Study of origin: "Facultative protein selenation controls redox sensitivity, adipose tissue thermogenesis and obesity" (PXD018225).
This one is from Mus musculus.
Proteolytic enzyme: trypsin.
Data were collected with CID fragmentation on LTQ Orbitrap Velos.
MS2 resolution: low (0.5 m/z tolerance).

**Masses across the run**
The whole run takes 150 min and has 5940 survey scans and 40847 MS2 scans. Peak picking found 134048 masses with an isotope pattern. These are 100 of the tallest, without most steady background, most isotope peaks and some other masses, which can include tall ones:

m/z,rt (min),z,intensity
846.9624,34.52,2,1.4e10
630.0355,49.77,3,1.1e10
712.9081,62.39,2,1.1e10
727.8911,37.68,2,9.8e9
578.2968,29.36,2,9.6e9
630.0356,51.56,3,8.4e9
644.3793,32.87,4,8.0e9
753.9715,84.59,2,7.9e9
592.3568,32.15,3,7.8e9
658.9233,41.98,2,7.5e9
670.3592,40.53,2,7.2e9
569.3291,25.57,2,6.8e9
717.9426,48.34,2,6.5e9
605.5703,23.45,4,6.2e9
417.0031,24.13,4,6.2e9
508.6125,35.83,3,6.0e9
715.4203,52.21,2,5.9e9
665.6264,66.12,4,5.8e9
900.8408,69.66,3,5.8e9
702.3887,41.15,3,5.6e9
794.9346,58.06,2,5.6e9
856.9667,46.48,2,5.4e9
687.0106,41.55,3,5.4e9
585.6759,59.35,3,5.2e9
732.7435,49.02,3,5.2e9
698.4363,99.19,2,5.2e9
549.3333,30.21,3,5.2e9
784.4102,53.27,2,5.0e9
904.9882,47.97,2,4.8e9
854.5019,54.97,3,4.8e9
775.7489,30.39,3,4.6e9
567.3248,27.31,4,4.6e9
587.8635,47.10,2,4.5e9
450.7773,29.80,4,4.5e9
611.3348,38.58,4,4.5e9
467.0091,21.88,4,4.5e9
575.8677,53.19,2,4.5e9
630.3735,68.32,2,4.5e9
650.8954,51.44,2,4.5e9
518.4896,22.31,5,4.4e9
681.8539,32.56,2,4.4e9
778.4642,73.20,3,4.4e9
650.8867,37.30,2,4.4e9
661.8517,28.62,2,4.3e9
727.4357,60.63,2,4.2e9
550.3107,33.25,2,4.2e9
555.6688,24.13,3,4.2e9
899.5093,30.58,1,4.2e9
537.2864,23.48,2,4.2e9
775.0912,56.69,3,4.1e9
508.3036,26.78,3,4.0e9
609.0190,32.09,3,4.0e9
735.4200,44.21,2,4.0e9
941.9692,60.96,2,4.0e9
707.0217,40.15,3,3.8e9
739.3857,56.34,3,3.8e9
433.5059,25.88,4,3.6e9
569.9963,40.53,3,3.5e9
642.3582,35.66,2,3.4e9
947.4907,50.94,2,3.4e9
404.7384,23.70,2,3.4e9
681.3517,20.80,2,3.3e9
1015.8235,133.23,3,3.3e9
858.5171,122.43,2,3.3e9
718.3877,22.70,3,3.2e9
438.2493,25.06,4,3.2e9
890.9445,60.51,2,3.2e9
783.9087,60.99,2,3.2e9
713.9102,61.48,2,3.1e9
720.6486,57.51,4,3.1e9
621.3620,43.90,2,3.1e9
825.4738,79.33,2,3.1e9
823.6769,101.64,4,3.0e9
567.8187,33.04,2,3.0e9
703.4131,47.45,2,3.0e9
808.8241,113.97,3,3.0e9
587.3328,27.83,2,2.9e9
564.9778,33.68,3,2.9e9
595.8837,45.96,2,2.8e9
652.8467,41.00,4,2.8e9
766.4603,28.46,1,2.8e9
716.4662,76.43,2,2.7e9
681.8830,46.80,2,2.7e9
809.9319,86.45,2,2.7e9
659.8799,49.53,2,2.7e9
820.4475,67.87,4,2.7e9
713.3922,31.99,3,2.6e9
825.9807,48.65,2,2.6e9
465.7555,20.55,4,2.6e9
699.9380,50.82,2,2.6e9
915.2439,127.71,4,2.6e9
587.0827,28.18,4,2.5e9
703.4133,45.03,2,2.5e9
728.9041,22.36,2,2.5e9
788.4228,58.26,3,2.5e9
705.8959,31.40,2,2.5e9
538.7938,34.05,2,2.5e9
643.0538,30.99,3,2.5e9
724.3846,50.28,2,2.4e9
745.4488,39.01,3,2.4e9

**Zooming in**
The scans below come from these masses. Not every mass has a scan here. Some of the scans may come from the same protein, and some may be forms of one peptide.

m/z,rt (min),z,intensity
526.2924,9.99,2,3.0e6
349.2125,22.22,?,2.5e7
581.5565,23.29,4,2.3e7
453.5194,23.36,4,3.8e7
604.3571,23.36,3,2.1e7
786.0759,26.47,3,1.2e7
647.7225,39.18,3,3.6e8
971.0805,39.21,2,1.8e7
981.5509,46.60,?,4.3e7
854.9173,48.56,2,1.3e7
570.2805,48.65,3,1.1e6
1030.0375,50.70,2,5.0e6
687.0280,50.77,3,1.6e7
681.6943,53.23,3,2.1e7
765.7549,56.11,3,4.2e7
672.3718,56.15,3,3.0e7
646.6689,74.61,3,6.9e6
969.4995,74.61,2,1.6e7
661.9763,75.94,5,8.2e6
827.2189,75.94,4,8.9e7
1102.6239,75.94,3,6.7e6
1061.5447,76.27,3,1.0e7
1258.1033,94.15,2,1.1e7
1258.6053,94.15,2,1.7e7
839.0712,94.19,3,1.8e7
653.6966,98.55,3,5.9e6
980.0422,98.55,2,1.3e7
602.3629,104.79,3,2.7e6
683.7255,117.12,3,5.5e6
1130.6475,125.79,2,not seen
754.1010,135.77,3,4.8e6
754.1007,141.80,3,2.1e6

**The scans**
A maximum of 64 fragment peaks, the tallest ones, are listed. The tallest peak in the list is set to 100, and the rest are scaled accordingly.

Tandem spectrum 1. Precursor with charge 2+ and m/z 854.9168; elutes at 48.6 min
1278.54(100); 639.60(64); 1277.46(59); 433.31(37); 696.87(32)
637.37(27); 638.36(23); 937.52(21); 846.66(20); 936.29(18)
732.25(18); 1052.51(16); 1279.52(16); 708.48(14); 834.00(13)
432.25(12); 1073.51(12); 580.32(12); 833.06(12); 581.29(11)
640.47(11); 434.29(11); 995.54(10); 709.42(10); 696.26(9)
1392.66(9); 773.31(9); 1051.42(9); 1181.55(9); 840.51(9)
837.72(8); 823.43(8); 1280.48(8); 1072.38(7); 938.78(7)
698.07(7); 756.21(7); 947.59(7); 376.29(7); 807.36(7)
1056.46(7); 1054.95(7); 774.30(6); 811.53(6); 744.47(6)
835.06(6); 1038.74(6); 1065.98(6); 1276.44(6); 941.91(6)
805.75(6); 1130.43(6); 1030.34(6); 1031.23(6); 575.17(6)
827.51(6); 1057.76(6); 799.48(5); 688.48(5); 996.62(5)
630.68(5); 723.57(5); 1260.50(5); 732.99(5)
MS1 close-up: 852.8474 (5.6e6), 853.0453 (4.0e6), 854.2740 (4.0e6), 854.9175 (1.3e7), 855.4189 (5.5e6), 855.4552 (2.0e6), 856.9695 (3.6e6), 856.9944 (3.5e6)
What each peak is: 376.29 = y1, 433.31 = y2, 580.32 = y3, 637.37 = y4, 708.48 = y5, 1051.42 = y7, 1277.46 = y9, 639.60 = y9^2+, 696.26 = y10^2+, 432.25 = b4, 773.31 = b7, 1072.38 = b9, 1276.44 = b11, 1260.50 = y9-NH3, 756.21 = b7-NH3, 434.29 = y2 iso1
Best match: VFANPEDC(nem)AGFGK(tmt), 0.99

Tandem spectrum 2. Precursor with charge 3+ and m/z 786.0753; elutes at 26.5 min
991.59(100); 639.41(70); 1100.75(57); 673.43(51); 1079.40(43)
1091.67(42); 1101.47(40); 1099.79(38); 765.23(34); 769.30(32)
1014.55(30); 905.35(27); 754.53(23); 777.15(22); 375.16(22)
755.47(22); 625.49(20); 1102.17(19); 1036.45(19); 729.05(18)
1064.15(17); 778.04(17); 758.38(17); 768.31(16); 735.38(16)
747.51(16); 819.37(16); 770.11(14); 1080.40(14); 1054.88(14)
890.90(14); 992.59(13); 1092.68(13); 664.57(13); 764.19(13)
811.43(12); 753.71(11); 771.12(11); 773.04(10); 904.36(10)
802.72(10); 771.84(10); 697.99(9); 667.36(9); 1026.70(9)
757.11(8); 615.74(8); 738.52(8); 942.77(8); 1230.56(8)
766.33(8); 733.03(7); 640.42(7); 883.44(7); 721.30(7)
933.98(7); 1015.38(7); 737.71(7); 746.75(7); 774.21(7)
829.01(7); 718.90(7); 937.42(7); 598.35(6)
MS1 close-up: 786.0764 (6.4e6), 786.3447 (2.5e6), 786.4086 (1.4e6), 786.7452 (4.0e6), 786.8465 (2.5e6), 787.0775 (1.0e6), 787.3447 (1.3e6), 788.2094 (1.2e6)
What each peak is: 375.16 = y3, 819.37 = y7, 1079.40 = y9, 718.90 = y10^2+, 747.51 = y11^2+, 811.43 = y12^2+, 904.36 = y14^2+, 1014.55 = y16^2+, 735.38 = b5, 639.41 = b8^2+, 769.30 = b10^2+, 883.44 = b12^2+, 933.98 = b13^2+, 991.59 = b14^2+, 1091.67 = b16^2+, 738.52 = y11-H2O^2+, 1080.40 = y9 iso1
Best match: (tmt)-VGYGEQGK(tmt)PYPMTDAER, 0.99

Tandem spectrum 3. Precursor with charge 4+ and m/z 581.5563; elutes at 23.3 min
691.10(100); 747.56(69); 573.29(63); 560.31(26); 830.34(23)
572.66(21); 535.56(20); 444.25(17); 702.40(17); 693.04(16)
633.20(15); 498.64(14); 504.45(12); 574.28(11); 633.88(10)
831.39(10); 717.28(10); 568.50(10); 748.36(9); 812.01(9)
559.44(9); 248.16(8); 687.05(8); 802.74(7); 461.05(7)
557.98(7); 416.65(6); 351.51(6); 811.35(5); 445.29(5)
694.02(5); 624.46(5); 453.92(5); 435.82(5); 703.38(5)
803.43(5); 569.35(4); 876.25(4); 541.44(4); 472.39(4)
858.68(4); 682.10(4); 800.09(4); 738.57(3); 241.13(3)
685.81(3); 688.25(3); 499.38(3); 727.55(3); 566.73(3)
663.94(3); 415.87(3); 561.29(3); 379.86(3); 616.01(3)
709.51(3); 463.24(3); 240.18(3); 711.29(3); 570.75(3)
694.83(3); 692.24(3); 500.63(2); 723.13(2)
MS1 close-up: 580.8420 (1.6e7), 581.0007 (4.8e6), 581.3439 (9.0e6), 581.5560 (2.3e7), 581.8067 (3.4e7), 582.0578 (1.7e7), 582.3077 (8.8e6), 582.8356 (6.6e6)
What each peak is: none made
Best match: no reliable match

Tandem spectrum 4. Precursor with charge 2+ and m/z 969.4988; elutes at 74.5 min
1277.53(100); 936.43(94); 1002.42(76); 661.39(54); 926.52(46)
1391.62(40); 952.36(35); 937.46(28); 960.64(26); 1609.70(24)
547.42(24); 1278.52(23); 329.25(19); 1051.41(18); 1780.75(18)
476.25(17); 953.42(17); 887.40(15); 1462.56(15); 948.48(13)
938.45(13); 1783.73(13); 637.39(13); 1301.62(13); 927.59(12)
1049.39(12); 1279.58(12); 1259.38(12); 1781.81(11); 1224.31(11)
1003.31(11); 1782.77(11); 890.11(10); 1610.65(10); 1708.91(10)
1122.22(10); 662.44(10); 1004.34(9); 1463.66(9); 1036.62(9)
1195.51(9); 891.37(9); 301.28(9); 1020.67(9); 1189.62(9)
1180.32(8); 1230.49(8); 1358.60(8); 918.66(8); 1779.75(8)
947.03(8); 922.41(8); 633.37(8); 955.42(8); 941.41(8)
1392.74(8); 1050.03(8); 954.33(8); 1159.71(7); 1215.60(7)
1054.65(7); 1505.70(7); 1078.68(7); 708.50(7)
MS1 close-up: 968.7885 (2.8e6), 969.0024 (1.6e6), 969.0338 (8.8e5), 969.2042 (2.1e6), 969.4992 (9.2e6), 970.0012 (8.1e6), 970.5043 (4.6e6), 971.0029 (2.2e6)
Relative to scan 1, this peptide measures about 229.16 Da heavier. Recurring here: that scan's y4, y5, y7 and y9. Moved by the same mass: that scan's b4 to 661.39, b7 to 1002.42, b9 to 1301.62, b11 to 1505.70.
What each peak is: 637.39 = y4, 708.50 = y5, 936.43 = y6, 1051.41 = y7, 1277.53 = y9, 1391.62 = y10, 1462.56 = y11, 1609.70 = y12, 329.25 = b1, 476.25 = b2, 547.42 = b3, 661.39 = b4, 887.40 = b6, 1002.42 = b7, 1230.49 = b8, 1301.62 = b9, 1358.60 = b10, 1505.70 = b11, 301.28 = a1, 633.37 = a4, 960.64 = precursor-H2O^2+, 662.44 = b4 iso1, 937.46 = y6 iso1, 1003.31 = b7 iso1, 1278.52 = y9 iso1, 1392.74 = y10 iso1, 1463.66 = y11 iso1, 1610.65 = y12 iso1
Best match: (tmt)-VFANPEDC(nem)AGFGK(tmt), 0.99

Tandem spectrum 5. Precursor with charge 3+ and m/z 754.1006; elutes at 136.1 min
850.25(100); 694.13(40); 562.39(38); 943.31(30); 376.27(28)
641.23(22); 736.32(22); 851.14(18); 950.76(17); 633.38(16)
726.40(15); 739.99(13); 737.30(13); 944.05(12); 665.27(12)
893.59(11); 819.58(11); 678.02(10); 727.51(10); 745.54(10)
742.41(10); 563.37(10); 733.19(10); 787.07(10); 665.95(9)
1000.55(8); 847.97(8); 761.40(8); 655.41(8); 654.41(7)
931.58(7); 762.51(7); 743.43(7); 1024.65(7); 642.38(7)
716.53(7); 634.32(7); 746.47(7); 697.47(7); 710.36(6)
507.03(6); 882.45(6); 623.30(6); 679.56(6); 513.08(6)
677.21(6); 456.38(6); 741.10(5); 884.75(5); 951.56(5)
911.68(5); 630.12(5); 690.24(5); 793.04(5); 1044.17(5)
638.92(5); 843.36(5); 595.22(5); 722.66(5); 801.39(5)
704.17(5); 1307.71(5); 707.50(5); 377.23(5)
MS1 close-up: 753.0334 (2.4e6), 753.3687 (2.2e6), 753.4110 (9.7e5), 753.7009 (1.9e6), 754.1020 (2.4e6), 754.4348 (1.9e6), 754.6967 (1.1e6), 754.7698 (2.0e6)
What each peak is: 376.27 = y1, 562.39 = y2, 633.38 = y3, 761.40 = y4, 931.58 = y6, 654.41 = b4, 665.27 = b10^2+, 694.13 = b11^2+, 850.25 = b14^2+, 943.31 = b15^2+, 377.23 = y1 iso1, 563.37 = y2 iso1, 634.32 = y3 iso1
Best match: (tmt)-VVLLTQEMDAGIQAWK(tmt), 0.90

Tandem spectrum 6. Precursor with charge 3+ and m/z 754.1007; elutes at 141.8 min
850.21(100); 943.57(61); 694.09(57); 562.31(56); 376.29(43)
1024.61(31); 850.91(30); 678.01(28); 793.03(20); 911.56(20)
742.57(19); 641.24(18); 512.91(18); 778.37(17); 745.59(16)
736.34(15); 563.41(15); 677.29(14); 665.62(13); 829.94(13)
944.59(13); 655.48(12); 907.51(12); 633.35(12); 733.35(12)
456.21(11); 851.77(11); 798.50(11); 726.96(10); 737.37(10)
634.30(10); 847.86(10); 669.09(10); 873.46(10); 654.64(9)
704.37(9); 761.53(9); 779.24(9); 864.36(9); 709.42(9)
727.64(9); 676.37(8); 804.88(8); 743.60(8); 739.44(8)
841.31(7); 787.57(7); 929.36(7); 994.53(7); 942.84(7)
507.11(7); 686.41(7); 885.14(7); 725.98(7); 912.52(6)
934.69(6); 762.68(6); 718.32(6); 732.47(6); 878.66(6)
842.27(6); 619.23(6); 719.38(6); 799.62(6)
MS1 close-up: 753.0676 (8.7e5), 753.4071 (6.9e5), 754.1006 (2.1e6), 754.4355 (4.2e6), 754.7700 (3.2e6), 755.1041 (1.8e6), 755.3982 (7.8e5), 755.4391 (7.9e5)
The same precursor as scan 5, but 6 min later. The peaks in common include scan 5's b4, b10^2+, b11^2+, b14^2+, y1, y2, y3 and y4.
What each peak is: 376.29 = y1, 562.31 = y2, 633.35 = y3, 761.53 = y4, 654.64 = b4, 665.62 = b10^2+, 694.09 = b11^2+, 850.21 = b14^2+, 994.53 = b7-H2O, 563.41 = y2 iso1
Best match: (tmt)-VVLLTQEMDAGIQAWK(tmt), 0.90

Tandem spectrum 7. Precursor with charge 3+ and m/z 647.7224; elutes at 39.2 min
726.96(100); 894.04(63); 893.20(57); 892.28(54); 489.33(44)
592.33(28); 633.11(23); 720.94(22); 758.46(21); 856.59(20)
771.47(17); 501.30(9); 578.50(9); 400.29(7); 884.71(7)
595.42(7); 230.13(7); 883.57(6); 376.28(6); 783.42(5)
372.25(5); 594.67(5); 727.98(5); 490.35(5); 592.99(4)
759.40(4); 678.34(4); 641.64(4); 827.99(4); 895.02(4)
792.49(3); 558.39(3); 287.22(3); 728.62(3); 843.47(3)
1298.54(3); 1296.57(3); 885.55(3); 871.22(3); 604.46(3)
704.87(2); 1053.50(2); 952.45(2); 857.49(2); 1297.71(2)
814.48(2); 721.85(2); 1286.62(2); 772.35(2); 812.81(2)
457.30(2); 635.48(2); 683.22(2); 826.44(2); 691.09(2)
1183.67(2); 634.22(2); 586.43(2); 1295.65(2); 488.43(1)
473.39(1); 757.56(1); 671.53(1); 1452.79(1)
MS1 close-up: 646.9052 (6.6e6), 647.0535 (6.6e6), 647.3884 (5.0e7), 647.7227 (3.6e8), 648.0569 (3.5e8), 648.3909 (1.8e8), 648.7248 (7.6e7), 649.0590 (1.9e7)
What each peak is: 376.28 = y1, 489.33 = y2, 604.46 = y3, 758.46 = y5, 558.39 = y6^2+, 720.94 = y8^2+, 771.47 = y9^2+, 827.99 = y10^2+, 287.22 = b1, 400.29 = b2, 501.30 = b3, 826.44 = b5, 1183.67 = b6, 592.33 = b6^2+, 1452.79 = b9, 726.96 = b9^2+, 783.42 = b10^2+, 372.25 = a2, 490.35 = y2 iso1, 759.40 = y5 iso1
Best match: (tmt)-GITPC(nem)K(tmt)PGDIK(tmt), 0.99

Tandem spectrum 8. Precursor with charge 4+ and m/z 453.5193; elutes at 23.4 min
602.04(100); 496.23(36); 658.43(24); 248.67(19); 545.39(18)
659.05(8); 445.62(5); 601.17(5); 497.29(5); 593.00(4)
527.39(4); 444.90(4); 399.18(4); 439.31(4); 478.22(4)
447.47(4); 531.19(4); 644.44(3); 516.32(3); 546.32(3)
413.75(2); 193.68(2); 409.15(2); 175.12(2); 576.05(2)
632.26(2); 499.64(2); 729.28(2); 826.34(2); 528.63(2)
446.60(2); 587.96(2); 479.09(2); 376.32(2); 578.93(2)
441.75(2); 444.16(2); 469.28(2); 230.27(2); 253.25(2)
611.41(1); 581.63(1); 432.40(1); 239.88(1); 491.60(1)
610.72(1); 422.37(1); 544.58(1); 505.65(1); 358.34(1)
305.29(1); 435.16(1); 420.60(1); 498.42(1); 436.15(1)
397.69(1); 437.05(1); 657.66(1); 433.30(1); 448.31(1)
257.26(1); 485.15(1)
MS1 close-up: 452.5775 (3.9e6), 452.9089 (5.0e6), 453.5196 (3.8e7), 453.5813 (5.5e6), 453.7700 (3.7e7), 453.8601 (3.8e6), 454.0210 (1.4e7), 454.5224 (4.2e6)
What each peak is: 175.12 = y1, 399.18 = y3, 496.23 = y4, 248.67 = y4^2+, 545.39 = b8^2+, 602.04 = b9^2+, 658.43 = b10^2+, 478.22 = y4-H2O, 593.00 = b9-H2O^2+, 479.09 = y4-H2O iso1, 497.29 = y4 iso1
Best match: (tmt)-AVQEHPVVLLPSHR, 0.99

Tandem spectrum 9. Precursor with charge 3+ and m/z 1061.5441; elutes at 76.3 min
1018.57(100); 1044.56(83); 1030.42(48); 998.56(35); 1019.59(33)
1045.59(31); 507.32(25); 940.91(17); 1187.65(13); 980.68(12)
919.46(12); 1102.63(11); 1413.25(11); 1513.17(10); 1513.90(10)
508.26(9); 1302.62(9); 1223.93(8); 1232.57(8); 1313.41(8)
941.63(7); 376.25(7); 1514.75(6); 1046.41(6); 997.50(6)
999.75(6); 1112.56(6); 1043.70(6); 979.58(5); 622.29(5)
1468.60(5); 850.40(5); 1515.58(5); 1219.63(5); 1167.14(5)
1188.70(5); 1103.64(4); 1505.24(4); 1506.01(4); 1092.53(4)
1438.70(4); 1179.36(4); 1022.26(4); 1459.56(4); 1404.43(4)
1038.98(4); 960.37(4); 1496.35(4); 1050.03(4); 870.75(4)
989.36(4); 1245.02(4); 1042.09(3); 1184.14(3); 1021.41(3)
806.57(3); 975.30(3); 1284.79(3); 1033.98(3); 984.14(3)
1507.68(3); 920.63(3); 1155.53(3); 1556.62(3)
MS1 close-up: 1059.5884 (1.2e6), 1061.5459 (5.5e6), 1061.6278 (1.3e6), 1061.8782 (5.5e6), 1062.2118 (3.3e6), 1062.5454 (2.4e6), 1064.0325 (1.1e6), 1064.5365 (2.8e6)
What each peak is: 960.37 = y8, 1187.65 = y10, 1302.62 = y11, 980.68 = y15^2+, 1102.63 = y17^2+, 1167.14 = y18^2+, 1313.41 = y20^2+, 1413.25 = y22^2+, 850.40 = b5, 979.58 = b6, 1092.53 = b7, 940.91 = b12^2+, 998.56 = b13^2+, 1155.53 = b16^2+, 1219.63 = b17^2+, 1188.70 = y10 iso1
Best match: (tmt)-QAEYEELMGQK(tmt)DDLNSQLQESLR, 0.99

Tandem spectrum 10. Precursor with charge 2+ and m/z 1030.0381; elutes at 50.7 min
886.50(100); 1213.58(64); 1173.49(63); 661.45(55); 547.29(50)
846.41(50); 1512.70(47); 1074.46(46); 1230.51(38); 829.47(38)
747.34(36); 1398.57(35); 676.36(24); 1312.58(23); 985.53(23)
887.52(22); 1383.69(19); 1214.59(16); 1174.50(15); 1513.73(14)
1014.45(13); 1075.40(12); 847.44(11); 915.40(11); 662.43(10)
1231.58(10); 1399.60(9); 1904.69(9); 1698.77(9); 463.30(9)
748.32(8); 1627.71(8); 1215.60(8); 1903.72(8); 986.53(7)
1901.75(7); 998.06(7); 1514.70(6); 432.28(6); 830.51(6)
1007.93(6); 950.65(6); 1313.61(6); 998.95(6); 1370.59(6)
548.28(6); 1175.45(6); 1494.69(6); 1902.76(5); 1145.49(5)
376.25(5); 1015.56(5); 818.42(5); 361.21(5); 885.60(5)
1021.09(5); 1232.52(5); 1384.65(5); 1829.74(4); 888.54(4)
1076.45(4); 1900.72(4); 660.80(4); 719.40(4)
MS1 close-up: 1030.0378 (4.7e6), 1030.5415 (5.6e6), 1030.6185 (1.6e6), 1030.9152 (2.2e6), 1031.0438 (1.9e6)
What each peak is: 376.25 = y1, 463.30 = y2, 661.45 = y4, 829.47 = y6, 886.50 = y7, 985.53 = y8, 1213.58 = y9, 1312.58 = y10, 1383.69 = y11, 1512.70 = y12, 1627.71 = y13, 1698.77 = y14, 361.21 = b1, 432.28 = b2, 547.29 = b3, 676.36 = b4, 747.34 = b5, 846.41 = b6, 1074.46 = b7, 1173.49 = b8, 1230.51 = b9, 1398.57 = b11, 1494.69 = y12-H2O, 719.40 = a5, 818.42 = a6, 1145.49 = a8, 1370.59 = a11, 1021.09 = precursor-H2O^2+, 548.28 = b3 iso1, 662.43 = y4 iso1, 748.32 = b5 iso1, 830.51 = y6 iso1, 847.44 = b6 iso1, 887.52 = y7 iso1, 986.53 = y8 iso1, 1075.40 = b7 iso1, 1174.50 = b8 iso1, 1214.59 = y9 iso1, 1231.58 = b9 iso1, 1313.61 = y10 iso1, 1384.65 = y11 iso1, 1399.60 = b11 iso1, 1513.73 = y12 iso1
Best match: (tmt)-MADEAVC(nem)VGPAPTSK(tmt), 0.99

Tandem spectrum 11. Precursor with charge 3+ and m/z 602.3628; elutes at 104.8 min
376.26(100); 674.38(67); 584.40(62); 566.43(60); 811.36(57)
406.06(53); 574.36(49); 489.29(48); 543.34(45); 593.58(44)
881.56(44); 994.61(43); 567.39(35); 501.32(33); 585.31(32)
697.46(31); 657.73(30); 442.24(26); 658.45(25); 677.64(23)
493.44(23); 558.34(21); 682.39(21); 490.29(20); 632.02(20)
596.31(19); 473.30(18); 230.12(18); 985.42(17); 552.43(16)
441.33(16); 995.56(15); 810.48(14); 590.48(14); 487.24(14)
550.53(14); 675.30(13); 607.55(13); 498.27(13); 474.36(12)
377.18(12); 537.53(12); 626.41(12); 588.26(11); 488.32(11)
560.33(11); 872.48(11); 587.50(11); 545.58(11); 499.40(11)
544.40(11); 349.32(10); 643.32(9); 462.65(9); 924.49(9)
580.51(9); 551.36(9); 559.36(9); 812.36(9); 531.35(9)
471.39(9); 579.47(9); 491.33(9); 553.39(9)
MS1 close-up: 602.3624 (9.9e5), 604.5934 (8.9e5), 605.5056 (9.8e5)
What each peak is: 442.24 = y4, 543.34 = y5, 674.38 = y6, 811.36 = y7, 924.49 = y8, 462.65 = y8^2+, 590.48 = y11^2+, 626.41 = b4, 697.46 = b5, 810.48 = b6, 881.56 = b7, 441.33 = b7^2+, 994.61 = b8, 566.43 = b9^2+, 632.02 = b10^2+, 682.39 = b11^2+, 406.06 = y7^2+ or b6^2+, 498.27 = y9^2+ or b8^2+, 544.40 = y5 iso1, 675.30 = y6 iso1, 812.36 = y7 iso1
Best match: (tmt)-PSLVALALHMTPGLR, 0.99

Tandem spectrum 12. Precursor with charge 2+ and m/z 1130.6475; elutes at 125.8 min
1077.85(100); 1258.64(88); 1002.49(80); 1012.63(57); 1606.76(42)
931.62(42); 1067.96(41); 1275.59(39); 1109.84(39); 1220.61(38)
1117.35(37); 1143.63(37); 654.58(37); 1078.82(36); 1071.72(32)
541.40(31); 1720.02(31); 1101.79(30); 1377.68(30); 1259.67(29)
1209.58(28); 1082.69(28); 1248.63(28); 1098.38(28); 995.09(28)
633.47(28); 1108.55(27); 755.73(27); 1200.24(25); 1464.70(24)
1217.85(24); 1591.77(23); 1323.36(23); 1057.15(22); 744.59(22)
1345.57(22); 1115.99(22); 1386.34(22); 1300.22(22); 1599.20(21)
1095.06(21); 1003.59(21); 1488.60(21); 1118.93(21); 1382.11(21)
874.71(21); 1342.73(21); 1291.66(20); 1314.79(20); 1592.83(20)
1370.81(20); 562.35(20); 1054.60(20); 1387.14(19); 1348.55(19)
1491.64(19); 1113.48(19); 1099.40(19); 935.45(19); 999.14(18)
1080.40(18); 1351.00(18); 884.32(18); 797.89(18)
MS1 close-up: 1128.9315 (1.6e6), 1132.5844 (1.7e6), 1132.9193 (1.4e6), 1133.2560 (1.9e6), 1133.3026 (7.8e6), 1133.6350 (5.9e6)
Same neutral mass as scan 6, at another charge, but 16 min earlier. Shared peaks include that scan's b4, y2 and y3.
What each peak is: 562.35 = y2, 633.47 = y3, 931.62 = y6, 1002.49 = y7, 1248.63 = y9, 1377.68 = y10, 1606.76 = y12, 1720.02 = y13, 541.40 = b3, 654.58 = b4, 1012.63 = b7, 1143.63 = b8, 1258.64 = b9, 1003.59 = y7 iso1, 1259.67 = b9 iso1
Best match: (tmt)-VVLLTQEMDAGIQAWK(tmt), 0.99

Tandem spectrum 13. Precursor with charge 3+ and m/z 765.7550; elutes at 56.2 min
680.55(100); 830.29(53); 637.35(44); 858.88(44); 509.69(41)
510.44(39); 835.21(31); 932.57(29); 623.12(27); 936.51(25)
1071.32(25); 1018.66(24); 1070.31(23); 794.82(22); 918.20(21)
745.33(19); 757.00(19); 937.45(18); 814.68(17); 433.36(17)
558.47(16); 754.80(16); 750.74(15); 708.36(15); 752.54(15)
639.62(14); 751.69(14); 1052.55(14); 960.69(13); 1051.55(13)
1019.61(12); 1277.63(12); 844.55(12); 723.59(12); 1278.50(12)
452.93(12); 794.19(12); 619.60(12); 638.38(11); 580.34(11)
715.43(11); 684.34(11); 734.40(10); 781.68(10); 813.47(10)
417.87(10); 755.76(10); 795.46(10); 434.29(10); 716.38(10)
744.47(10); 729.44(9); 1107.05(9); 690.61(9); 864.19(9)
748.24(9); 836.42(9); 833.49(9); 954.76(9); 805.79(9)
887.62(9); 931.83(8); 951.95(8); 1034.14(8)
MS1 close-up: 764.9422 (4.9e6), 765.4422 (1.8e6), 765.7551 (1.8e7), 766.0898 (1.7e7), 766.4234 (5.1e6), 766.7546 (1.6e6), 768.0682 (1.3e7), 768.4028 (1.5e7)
Against scan 4, the neutral mass is about 357.26 Da heavier. Shared peaks include that scan's y4, y5, y6, y7 and y9. Moved by the same mass: scan 4's b2 to 833.49 (b3 here), b4 to 1018.66 (b5 here).
What each peak is: 433.36 = y2, 580.34 = y3, 637.35 = y4, 708.36 = y5, 936.51 = y6, 1051.55 = y7, 1277.63 = y9, 639.62 = y9^2+, 833.49 = b3, 452.93 = b4^2+, 1018.66 = b5, 509.69 = b5^2+, 558.47 = b6^2+, 623.12 = b7^2+, 680.55 = b8^2+, 830.29 = b10^2+, 858.88 = b11^2+, 960.69 = b13^2+, 887.62 = b4-NH3, 638.38 = y4 iso1, 937.45 = y6 iso1, 1019.61 = b5 iso1, 1278.50 = y9 iso1
Best match: (tmt)-K(tmt)VFANPEDC(nem)AGFGK(tmt), 0.99

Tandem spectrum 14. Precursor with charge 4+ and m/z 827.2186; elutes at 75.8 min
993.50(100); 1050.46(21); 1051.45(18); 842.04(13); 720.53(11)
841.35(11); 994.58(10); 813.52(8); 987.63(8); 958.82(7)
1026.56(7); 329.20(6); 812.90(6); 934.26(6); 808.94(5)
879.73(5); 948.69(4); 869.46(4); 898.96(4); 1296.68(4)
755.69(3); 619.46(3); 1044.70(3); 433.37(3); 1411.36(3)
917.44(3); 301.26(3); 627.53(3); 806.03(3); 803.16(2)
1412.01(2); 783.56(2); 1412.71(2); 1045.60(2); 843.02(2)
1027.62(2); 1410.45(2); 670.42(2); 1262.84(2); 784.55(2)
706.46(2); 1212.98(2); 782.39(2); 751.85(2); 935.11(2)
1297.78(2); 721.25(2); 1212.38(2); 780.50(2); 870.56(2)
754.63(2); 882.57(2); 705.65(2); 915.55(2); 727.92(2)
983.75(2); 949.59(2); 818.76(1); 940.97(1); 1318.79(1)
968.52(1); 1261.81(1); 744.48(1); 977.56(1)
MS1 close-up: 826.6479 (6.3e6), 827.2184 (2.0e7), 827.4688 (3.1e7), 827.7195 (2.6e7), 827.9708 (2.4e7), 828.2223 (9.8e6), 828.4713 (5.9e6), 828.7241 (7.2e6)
What each peak is: 433.37 = y2, 619.46 = y4, 627.53 = y9^2+, 720.53 = y11^2+, 841.35 = y13^2+, 898.96 = y14^2+, 948.69 = y15^2+, 808.94 = y18^3+, 879.73 = y20^3+, 917.44 = y21^3+, 993.50 = y23^3+, 329.20 = b1, 670.42 = b4, 783.56 = b5, 934.26 = b13^2+, 301.26 = a1, 987.63 = y23-H2O^3+ or y23-NH3^3+
Best match: (tmt)-VPMILVGNK(tmt)VDLEGEREVSYGEGK(tmt), 0.99

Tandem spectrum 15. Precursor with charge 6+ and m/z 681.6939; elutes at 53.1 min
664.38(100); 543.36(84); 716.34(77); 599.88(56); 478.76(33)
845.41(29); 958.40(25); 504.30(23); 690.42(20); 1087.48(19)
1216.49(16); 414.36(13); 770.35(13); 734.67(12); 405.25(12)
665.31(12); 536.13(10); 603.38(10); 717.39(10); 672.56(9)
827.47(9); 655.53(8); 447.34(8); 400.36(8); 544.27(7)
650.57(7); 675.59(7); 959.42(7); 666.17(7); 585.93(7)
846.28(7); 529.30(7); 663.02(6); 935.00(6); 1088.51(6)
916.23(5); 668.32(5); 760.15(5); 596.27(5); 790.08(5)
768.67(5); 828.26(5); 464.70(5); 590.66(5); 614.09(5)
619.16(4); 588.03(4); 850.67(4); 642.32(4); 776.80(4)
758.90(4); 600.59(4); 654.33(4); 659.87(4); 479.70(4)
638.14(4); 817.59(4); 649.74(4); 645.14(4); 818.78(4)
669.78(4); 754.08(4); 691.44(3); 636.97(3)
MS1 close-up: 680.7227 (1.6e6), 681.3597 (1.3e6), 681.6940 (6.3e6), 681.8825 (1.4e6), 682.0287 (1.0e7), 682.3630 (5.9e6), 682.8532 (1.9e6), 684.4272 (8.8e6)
What each peak is: none made
Best match: unassigned

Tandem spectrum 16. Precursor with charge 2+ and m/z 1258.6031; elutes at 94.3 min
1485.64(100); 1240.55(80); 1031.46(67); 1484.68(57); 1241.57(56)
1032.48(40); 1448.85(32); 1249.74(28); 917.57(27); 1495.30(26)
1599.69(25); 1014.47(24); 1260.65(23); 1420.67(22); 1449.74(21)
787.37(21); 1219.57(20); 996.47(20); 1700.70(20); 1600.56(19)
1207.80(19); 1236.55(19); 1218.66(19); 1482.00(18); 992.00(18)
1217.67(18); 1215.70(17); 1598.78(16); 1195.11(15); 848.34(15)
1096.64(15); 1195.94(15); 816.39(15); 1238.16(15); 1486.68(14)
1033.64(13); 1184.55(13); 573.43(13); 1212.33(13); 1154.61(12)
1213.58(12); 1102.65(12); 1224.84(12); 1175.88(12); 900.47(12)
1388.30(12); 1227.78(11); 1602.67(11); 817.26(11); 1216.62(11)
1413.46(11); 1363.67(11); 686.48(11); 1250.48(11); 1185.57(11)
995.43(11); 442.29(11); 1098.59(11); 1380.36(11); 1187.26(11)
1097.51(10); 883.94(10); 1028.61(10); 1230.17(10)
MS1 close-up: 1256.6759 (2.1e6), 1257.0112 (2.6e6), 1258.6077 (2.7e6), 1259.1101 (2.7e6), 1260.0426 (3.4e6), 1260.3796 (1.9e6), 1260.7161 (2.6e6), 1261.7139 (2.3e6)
What each peak is: 848.34 = y6, 995.43 = y7, 1096.64 = y8, 1240.55 = y10, 1484.68 = y12, 1598.78 = y13, 816.39 = b6, 917.57 = b7, 1031.46 = b8, 900.47 = b7-NH3, 1014.47 = b8-NH3, 1032.48 = b8 iso1, 1097.51 = y8 iso1, 1241.57 = y10 iso1
Best match: (tmt)-SSSPNNTNPFGSTFC(nem)FGLQR selected as M+1, 0.55; (tmt)-SSSPNNTN(deam)PFGSTFC(nem)FGLQR, 0.25; (tmt)-SSSPNNTNPFGSTFC(nem)FGLQ(deam)R, 0.05
Either deamidation, or the instrument picked a heavier isotope.

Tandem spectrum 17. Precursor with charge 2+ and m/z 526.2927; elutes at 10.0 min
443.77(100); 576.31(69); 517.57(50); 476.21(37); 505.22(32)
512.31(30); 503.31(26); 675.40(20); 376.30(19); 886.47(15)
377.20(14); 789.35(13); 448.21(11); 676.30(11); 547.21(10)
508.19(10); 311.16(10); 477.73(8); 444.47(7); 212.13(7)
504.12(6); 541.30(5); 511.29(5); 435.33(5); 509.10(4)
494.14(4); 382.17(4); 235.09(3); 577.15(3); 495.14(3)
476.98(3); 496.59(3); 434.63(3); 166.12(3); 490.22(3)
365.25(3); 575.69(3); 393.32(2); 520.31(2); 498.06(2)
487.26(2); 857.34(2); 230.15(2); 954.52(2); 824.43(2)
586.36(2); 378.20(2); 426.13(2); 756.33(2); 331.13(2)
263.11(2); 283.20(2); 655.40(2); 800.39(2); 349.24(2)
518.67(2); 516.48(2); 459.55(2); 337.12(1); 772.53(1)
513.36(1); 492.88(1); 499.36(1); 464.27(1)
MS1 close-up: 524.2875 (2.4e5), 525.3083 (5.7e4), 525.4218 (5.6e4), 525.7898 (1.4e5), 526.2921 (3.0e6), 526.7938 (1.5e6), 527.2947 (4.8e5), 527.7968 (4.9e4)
What each peak is: 376.30 = y3, 505.22 = y4, 576.31 = y5, 675.40 = y6, 476.21 = b2, 547.21 = b3, 487.26 = y4-H2O, 448.21 = a2, 517.57 = precursor-H2O^2+, 577.15 = y5 iso1
Best match: (tmt)-FVAENSR, 0.90

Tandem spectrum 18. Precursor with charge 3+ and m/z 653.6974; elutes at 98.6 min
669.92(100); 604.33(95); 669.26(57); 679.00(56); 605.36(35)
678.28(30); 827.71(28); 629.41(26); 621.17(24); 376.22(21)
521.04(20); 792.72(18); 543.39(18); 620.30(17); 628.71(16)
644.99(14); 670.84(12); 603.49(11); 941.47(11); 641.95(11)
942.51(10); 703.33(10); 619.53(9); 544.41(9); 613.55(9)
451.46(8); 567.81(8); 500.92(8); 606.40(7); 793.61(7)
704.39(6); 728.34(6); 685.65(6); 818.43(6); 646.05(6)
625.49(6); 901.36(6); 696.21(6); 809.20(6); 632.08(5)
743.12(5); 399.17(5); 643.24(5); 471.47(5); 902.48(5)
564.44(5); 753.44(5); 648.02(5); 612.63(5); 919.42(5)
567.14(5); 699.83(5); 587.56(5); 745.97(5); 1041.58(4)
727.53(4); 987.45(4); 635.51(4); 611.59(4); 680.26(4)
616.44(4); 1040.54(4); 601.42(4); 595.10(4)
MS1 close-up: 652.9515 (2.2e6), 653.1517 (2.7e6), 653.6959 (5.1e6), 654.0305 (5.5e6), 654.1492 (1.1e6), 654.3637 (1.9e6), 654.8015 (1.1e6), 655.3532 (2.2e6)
What each peak is: 376.22 = y1, 604.33 = y2, 703.33 = y3, 919.42 = y5, 543.39 = b3, 941.47 = b6, 1040.54 = b7, 521.04 = b7^2+, 628.71 = b9^2+, 678.28 = b10^2+, 792.72 = b11^2+, 669.26 = b10-H2O^2+, 544.41 = b3 iso1, 605.36 = y2 iso1
Best match: (tmt)-TIVPWDVDTVC(nem)K(tmt), 0.99

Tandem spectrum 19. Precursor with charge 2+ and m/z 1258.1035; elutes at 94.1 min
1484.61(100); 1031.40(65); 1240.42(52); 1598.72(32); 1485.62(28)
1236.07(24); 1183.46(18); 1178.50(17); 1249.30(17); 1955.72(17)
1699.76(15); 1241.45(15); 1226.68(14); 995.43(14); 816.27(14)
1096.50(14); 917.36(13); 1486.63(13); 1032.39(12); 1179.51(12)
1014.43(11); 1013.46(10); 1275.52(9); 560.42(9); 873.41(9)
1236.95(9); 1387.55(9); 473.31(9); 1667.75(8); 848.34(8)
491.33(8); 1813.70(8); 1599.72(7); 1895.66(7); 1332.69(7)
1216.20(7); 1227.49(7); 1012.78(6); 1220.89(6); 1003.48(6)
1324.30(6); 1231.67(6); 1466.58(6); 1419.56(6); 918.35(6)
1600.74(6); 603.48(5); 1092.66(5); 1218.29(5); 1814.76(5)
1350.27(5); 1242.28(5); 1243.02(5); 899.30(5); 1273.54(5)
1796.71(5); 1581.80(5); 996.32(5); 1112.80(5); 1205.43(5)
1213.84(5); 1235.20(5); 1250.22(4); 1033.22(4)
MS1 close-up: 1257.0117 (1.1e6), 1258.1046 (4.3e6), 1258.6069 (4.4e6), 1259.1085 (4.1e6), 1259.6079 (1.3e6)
What each peak is: 848.34 = y6, 995.43 = y7, 1096.50 = y8, 1183.46 = y9, 1240.42 = y10, 1387.55 = y11, 1484.61 = y12, 1598.72 = y13, 1699.76 = y14, 1813.70 = y15, 1012.78 = y17^2+, 491.33 = b3, 816.27 = b6, 917.36 = b7, 1031.40 = b8, 1275.52 = b10, 1332.69 = b11, 1419.56 = b12, 1667.75 = b14, 1895.66 = b15, 1466.58 = y12-H2O, 1796.71 = y15-NH3, 899.30 = b7-H2O, 1013.46 = b8-H2O, 1014.43 = b8-NH3, 1003.48 = a8, 473.31 = y4 or b3-H2O, 1249.30 = precursor-H2O^2+, 918.35 = b7 iso1, 996.32 = y7 iso1, 1032.39 = b8 iso1, 1241.45 = y10 iso1, 1485.62 = y12 iso1, 1599.72 = y13 iso1, 1814.76 = y15 iso1
Best match: (tmt)-SSSPNNTNPFGSTFC(nem)FGLQR, 0.99

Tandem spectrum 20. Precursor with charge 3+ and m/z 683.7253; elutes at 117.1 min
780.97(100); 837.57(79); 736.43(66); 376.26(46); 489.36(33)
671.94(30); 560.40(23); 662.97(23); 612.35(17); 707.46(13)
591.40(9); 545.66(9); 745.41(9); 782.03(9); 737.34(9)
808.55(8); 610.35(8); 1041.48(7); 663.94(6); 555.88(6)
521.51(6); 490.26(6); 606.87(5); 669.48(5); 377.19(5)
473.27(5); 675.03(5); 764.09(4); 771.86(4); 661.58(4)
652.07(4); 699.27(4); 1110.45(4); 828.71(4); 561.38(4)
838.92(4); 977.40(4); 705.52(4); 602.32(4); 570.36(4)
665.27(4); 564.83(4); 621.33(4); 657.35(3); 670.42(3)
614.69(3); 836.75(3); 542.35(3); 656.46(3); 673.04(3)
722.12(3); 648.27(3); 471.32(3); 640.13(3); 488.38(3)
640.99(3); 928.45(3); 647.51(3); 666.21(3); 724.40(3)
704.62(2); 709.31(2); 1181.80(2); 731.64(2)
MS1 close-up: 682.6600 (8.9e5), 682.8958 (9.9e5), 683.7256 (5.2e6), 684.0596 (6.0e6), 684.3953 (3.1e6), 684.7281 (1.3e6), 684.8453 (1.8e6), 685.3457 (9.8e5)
What each peak is: 376.26 = y1, 489.36 = y2, 560.40 = y3, 707.46 = y4, 808.55 = y5, 928.45 = b6, 1041.48 = b7, 621.33 = b9^2+, 671.94 = b10^2+, 745.41 = b11^2+, 780.97 = b12^2+, 837.57 = b13^2+, 471.32 = y2-H2O, 542.35 = y3-H2O, 612.35 = b9-H2O^2+, 662.97 = b10-H2O^2+, 736.43 = b11-H2O^2+, 377.19 = y1 iso1, 490.26 = y2 iso1
Best match: (tmt)-VDPEEELSLTFALK(tmt), 0.99

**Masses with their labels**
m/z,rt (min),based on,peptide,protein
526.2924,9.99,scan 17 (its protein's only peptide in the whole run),(tmt)-FVAENSR,QNG1 (rests on one peptide)
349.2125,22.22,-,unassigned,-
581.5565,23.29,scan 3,unassigned,-
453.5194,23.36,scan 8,(tmt)-AVQEHPVVLLPSHR,Gnpat
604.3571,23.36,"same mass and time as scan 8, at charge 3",(tmt)-AVQEHPVVLLPSHR,Gnpat
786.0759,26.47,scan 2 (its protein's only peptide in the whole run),(tmt)-VGYGEQGK(tmt)PYPMTDAER,Galnt10 (rests on one peptide)
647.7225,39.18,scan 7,(tmt)-GITPC(nem)K(tmt)PGDIK(tmt),Gnpat
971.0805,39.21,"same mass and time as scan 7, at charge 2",(tmt)-GITPC(nem)K(tmt)PGDIK(tmt),Gnpat
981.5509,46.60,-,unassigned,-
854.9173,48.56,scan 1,VFANPEDC(nem)AGFGK(tmt),Mgst1
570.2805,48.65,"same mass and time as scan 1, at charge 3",VFANPEDC(nem)AGFGK(tmt),Mgst1
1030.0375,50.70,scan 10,(tmt)-MADEAVC(nem)VGPAPTSK(tmt),Pcca
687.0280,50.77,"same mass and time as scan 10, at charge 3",(tmt)-MADEAVC(nem)VGPAPTSK(tmt),Pcca
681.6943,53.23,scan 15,unassigned,-
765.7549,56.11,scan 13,(tmt)-K(tmt)VFANPEDC(nem)AGFGK(tmt),Mgst1
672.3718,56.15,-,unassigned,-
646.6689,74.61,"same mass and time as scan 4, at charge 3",(tmt)-VFANPEDC(nem)AGFGK(tmt),Mgst1
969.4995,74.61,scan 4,(tmt)-VFANPEDC(nem)AGFGK(tmt),Mgst1
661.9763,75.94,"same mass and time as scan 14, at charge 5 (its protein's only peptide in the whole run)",(tmt)-VPMILVGNK(tmt)VDLEGEREVSYGEGK(tmt),Rap2b (rests on one peptide)
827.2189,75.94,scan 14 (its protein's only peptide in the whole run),(tmt)-VPMILVGNK(tmt)VDLEGEREVSYGEGK(tmt),Rap2b (rests on one peptide)
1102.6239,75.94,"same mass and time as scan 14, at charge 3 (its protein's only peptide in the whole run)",(tmt)-VPMILVGNK(tmt)VDLEGEREVSYGEGK(tmt),Rap2b (rests on one peptide)
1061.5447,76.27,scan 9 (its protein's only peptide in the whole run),(tmt)-QAEYEELMGQK(tmt)DDLNSQLQESLR,Gripap1 (rests on one peptide)
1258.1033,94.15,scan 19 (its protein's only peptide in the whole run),(tmt)-SSSPNNTNPFGSTFC(nem)FGLQR,Phaf1 (rests on one peptide)
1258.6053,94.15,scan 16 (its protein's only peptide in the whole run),(tmt)-SSSPNNTNPFGSTFC(nem)FGLQR selected as M+1 (uncertain),Phaf1 (rests on one peptide)
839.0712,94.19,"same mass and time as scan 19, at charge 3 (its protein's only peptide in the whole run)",(tmt)-SSSPNNTNPFGSTFC(nem)FGLQR,Phaf1 (rests on one peptide)
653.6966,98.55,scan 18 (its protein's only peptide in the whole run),(tmt)-TIVPWDVDTVC(nem)K(tmt),Bckdhb (rests on one peptide)
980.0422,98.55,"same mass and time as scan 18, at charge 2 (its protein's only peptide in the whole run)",(tmt)-TIVPWDVDTVC(nem)K(tmt),Bckdhb (rests on one peptide)
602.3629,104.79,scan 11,(tmt)-PSLVALALHMTPGLR,Gnpat
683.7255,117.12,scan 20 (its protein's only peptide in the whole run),(tmt)-VDPEEELSLTFALK(tmt),Tpp1 (rests on one peptide)
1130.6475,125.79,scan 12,(tmt)-VVLLTQEMDAGIQAWK(tmt),Mrpl52
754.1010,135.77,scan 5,(tmt)-VVLLTQEMDAGIQAWK(tmt),Mrpl52
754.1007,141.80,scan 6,(tmt)-VVLLTQEMDAGIQAWK(tmt),Mrpl52

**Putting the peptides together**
- Scans 1, 4 and 13: 2 peptides of Microsomal glutathione S-transferase 1 (Mgst1, Q91VS7). These scans cover residues 42-55 of its 155 residues.
- Scans 7, 8 and 11: 3 peptides of Dihydroxyacetone phosphate acyltransferase (Gnpat, P98192). These scans cover residues 61-71, 149-162 and 491-505 of its 678 residues.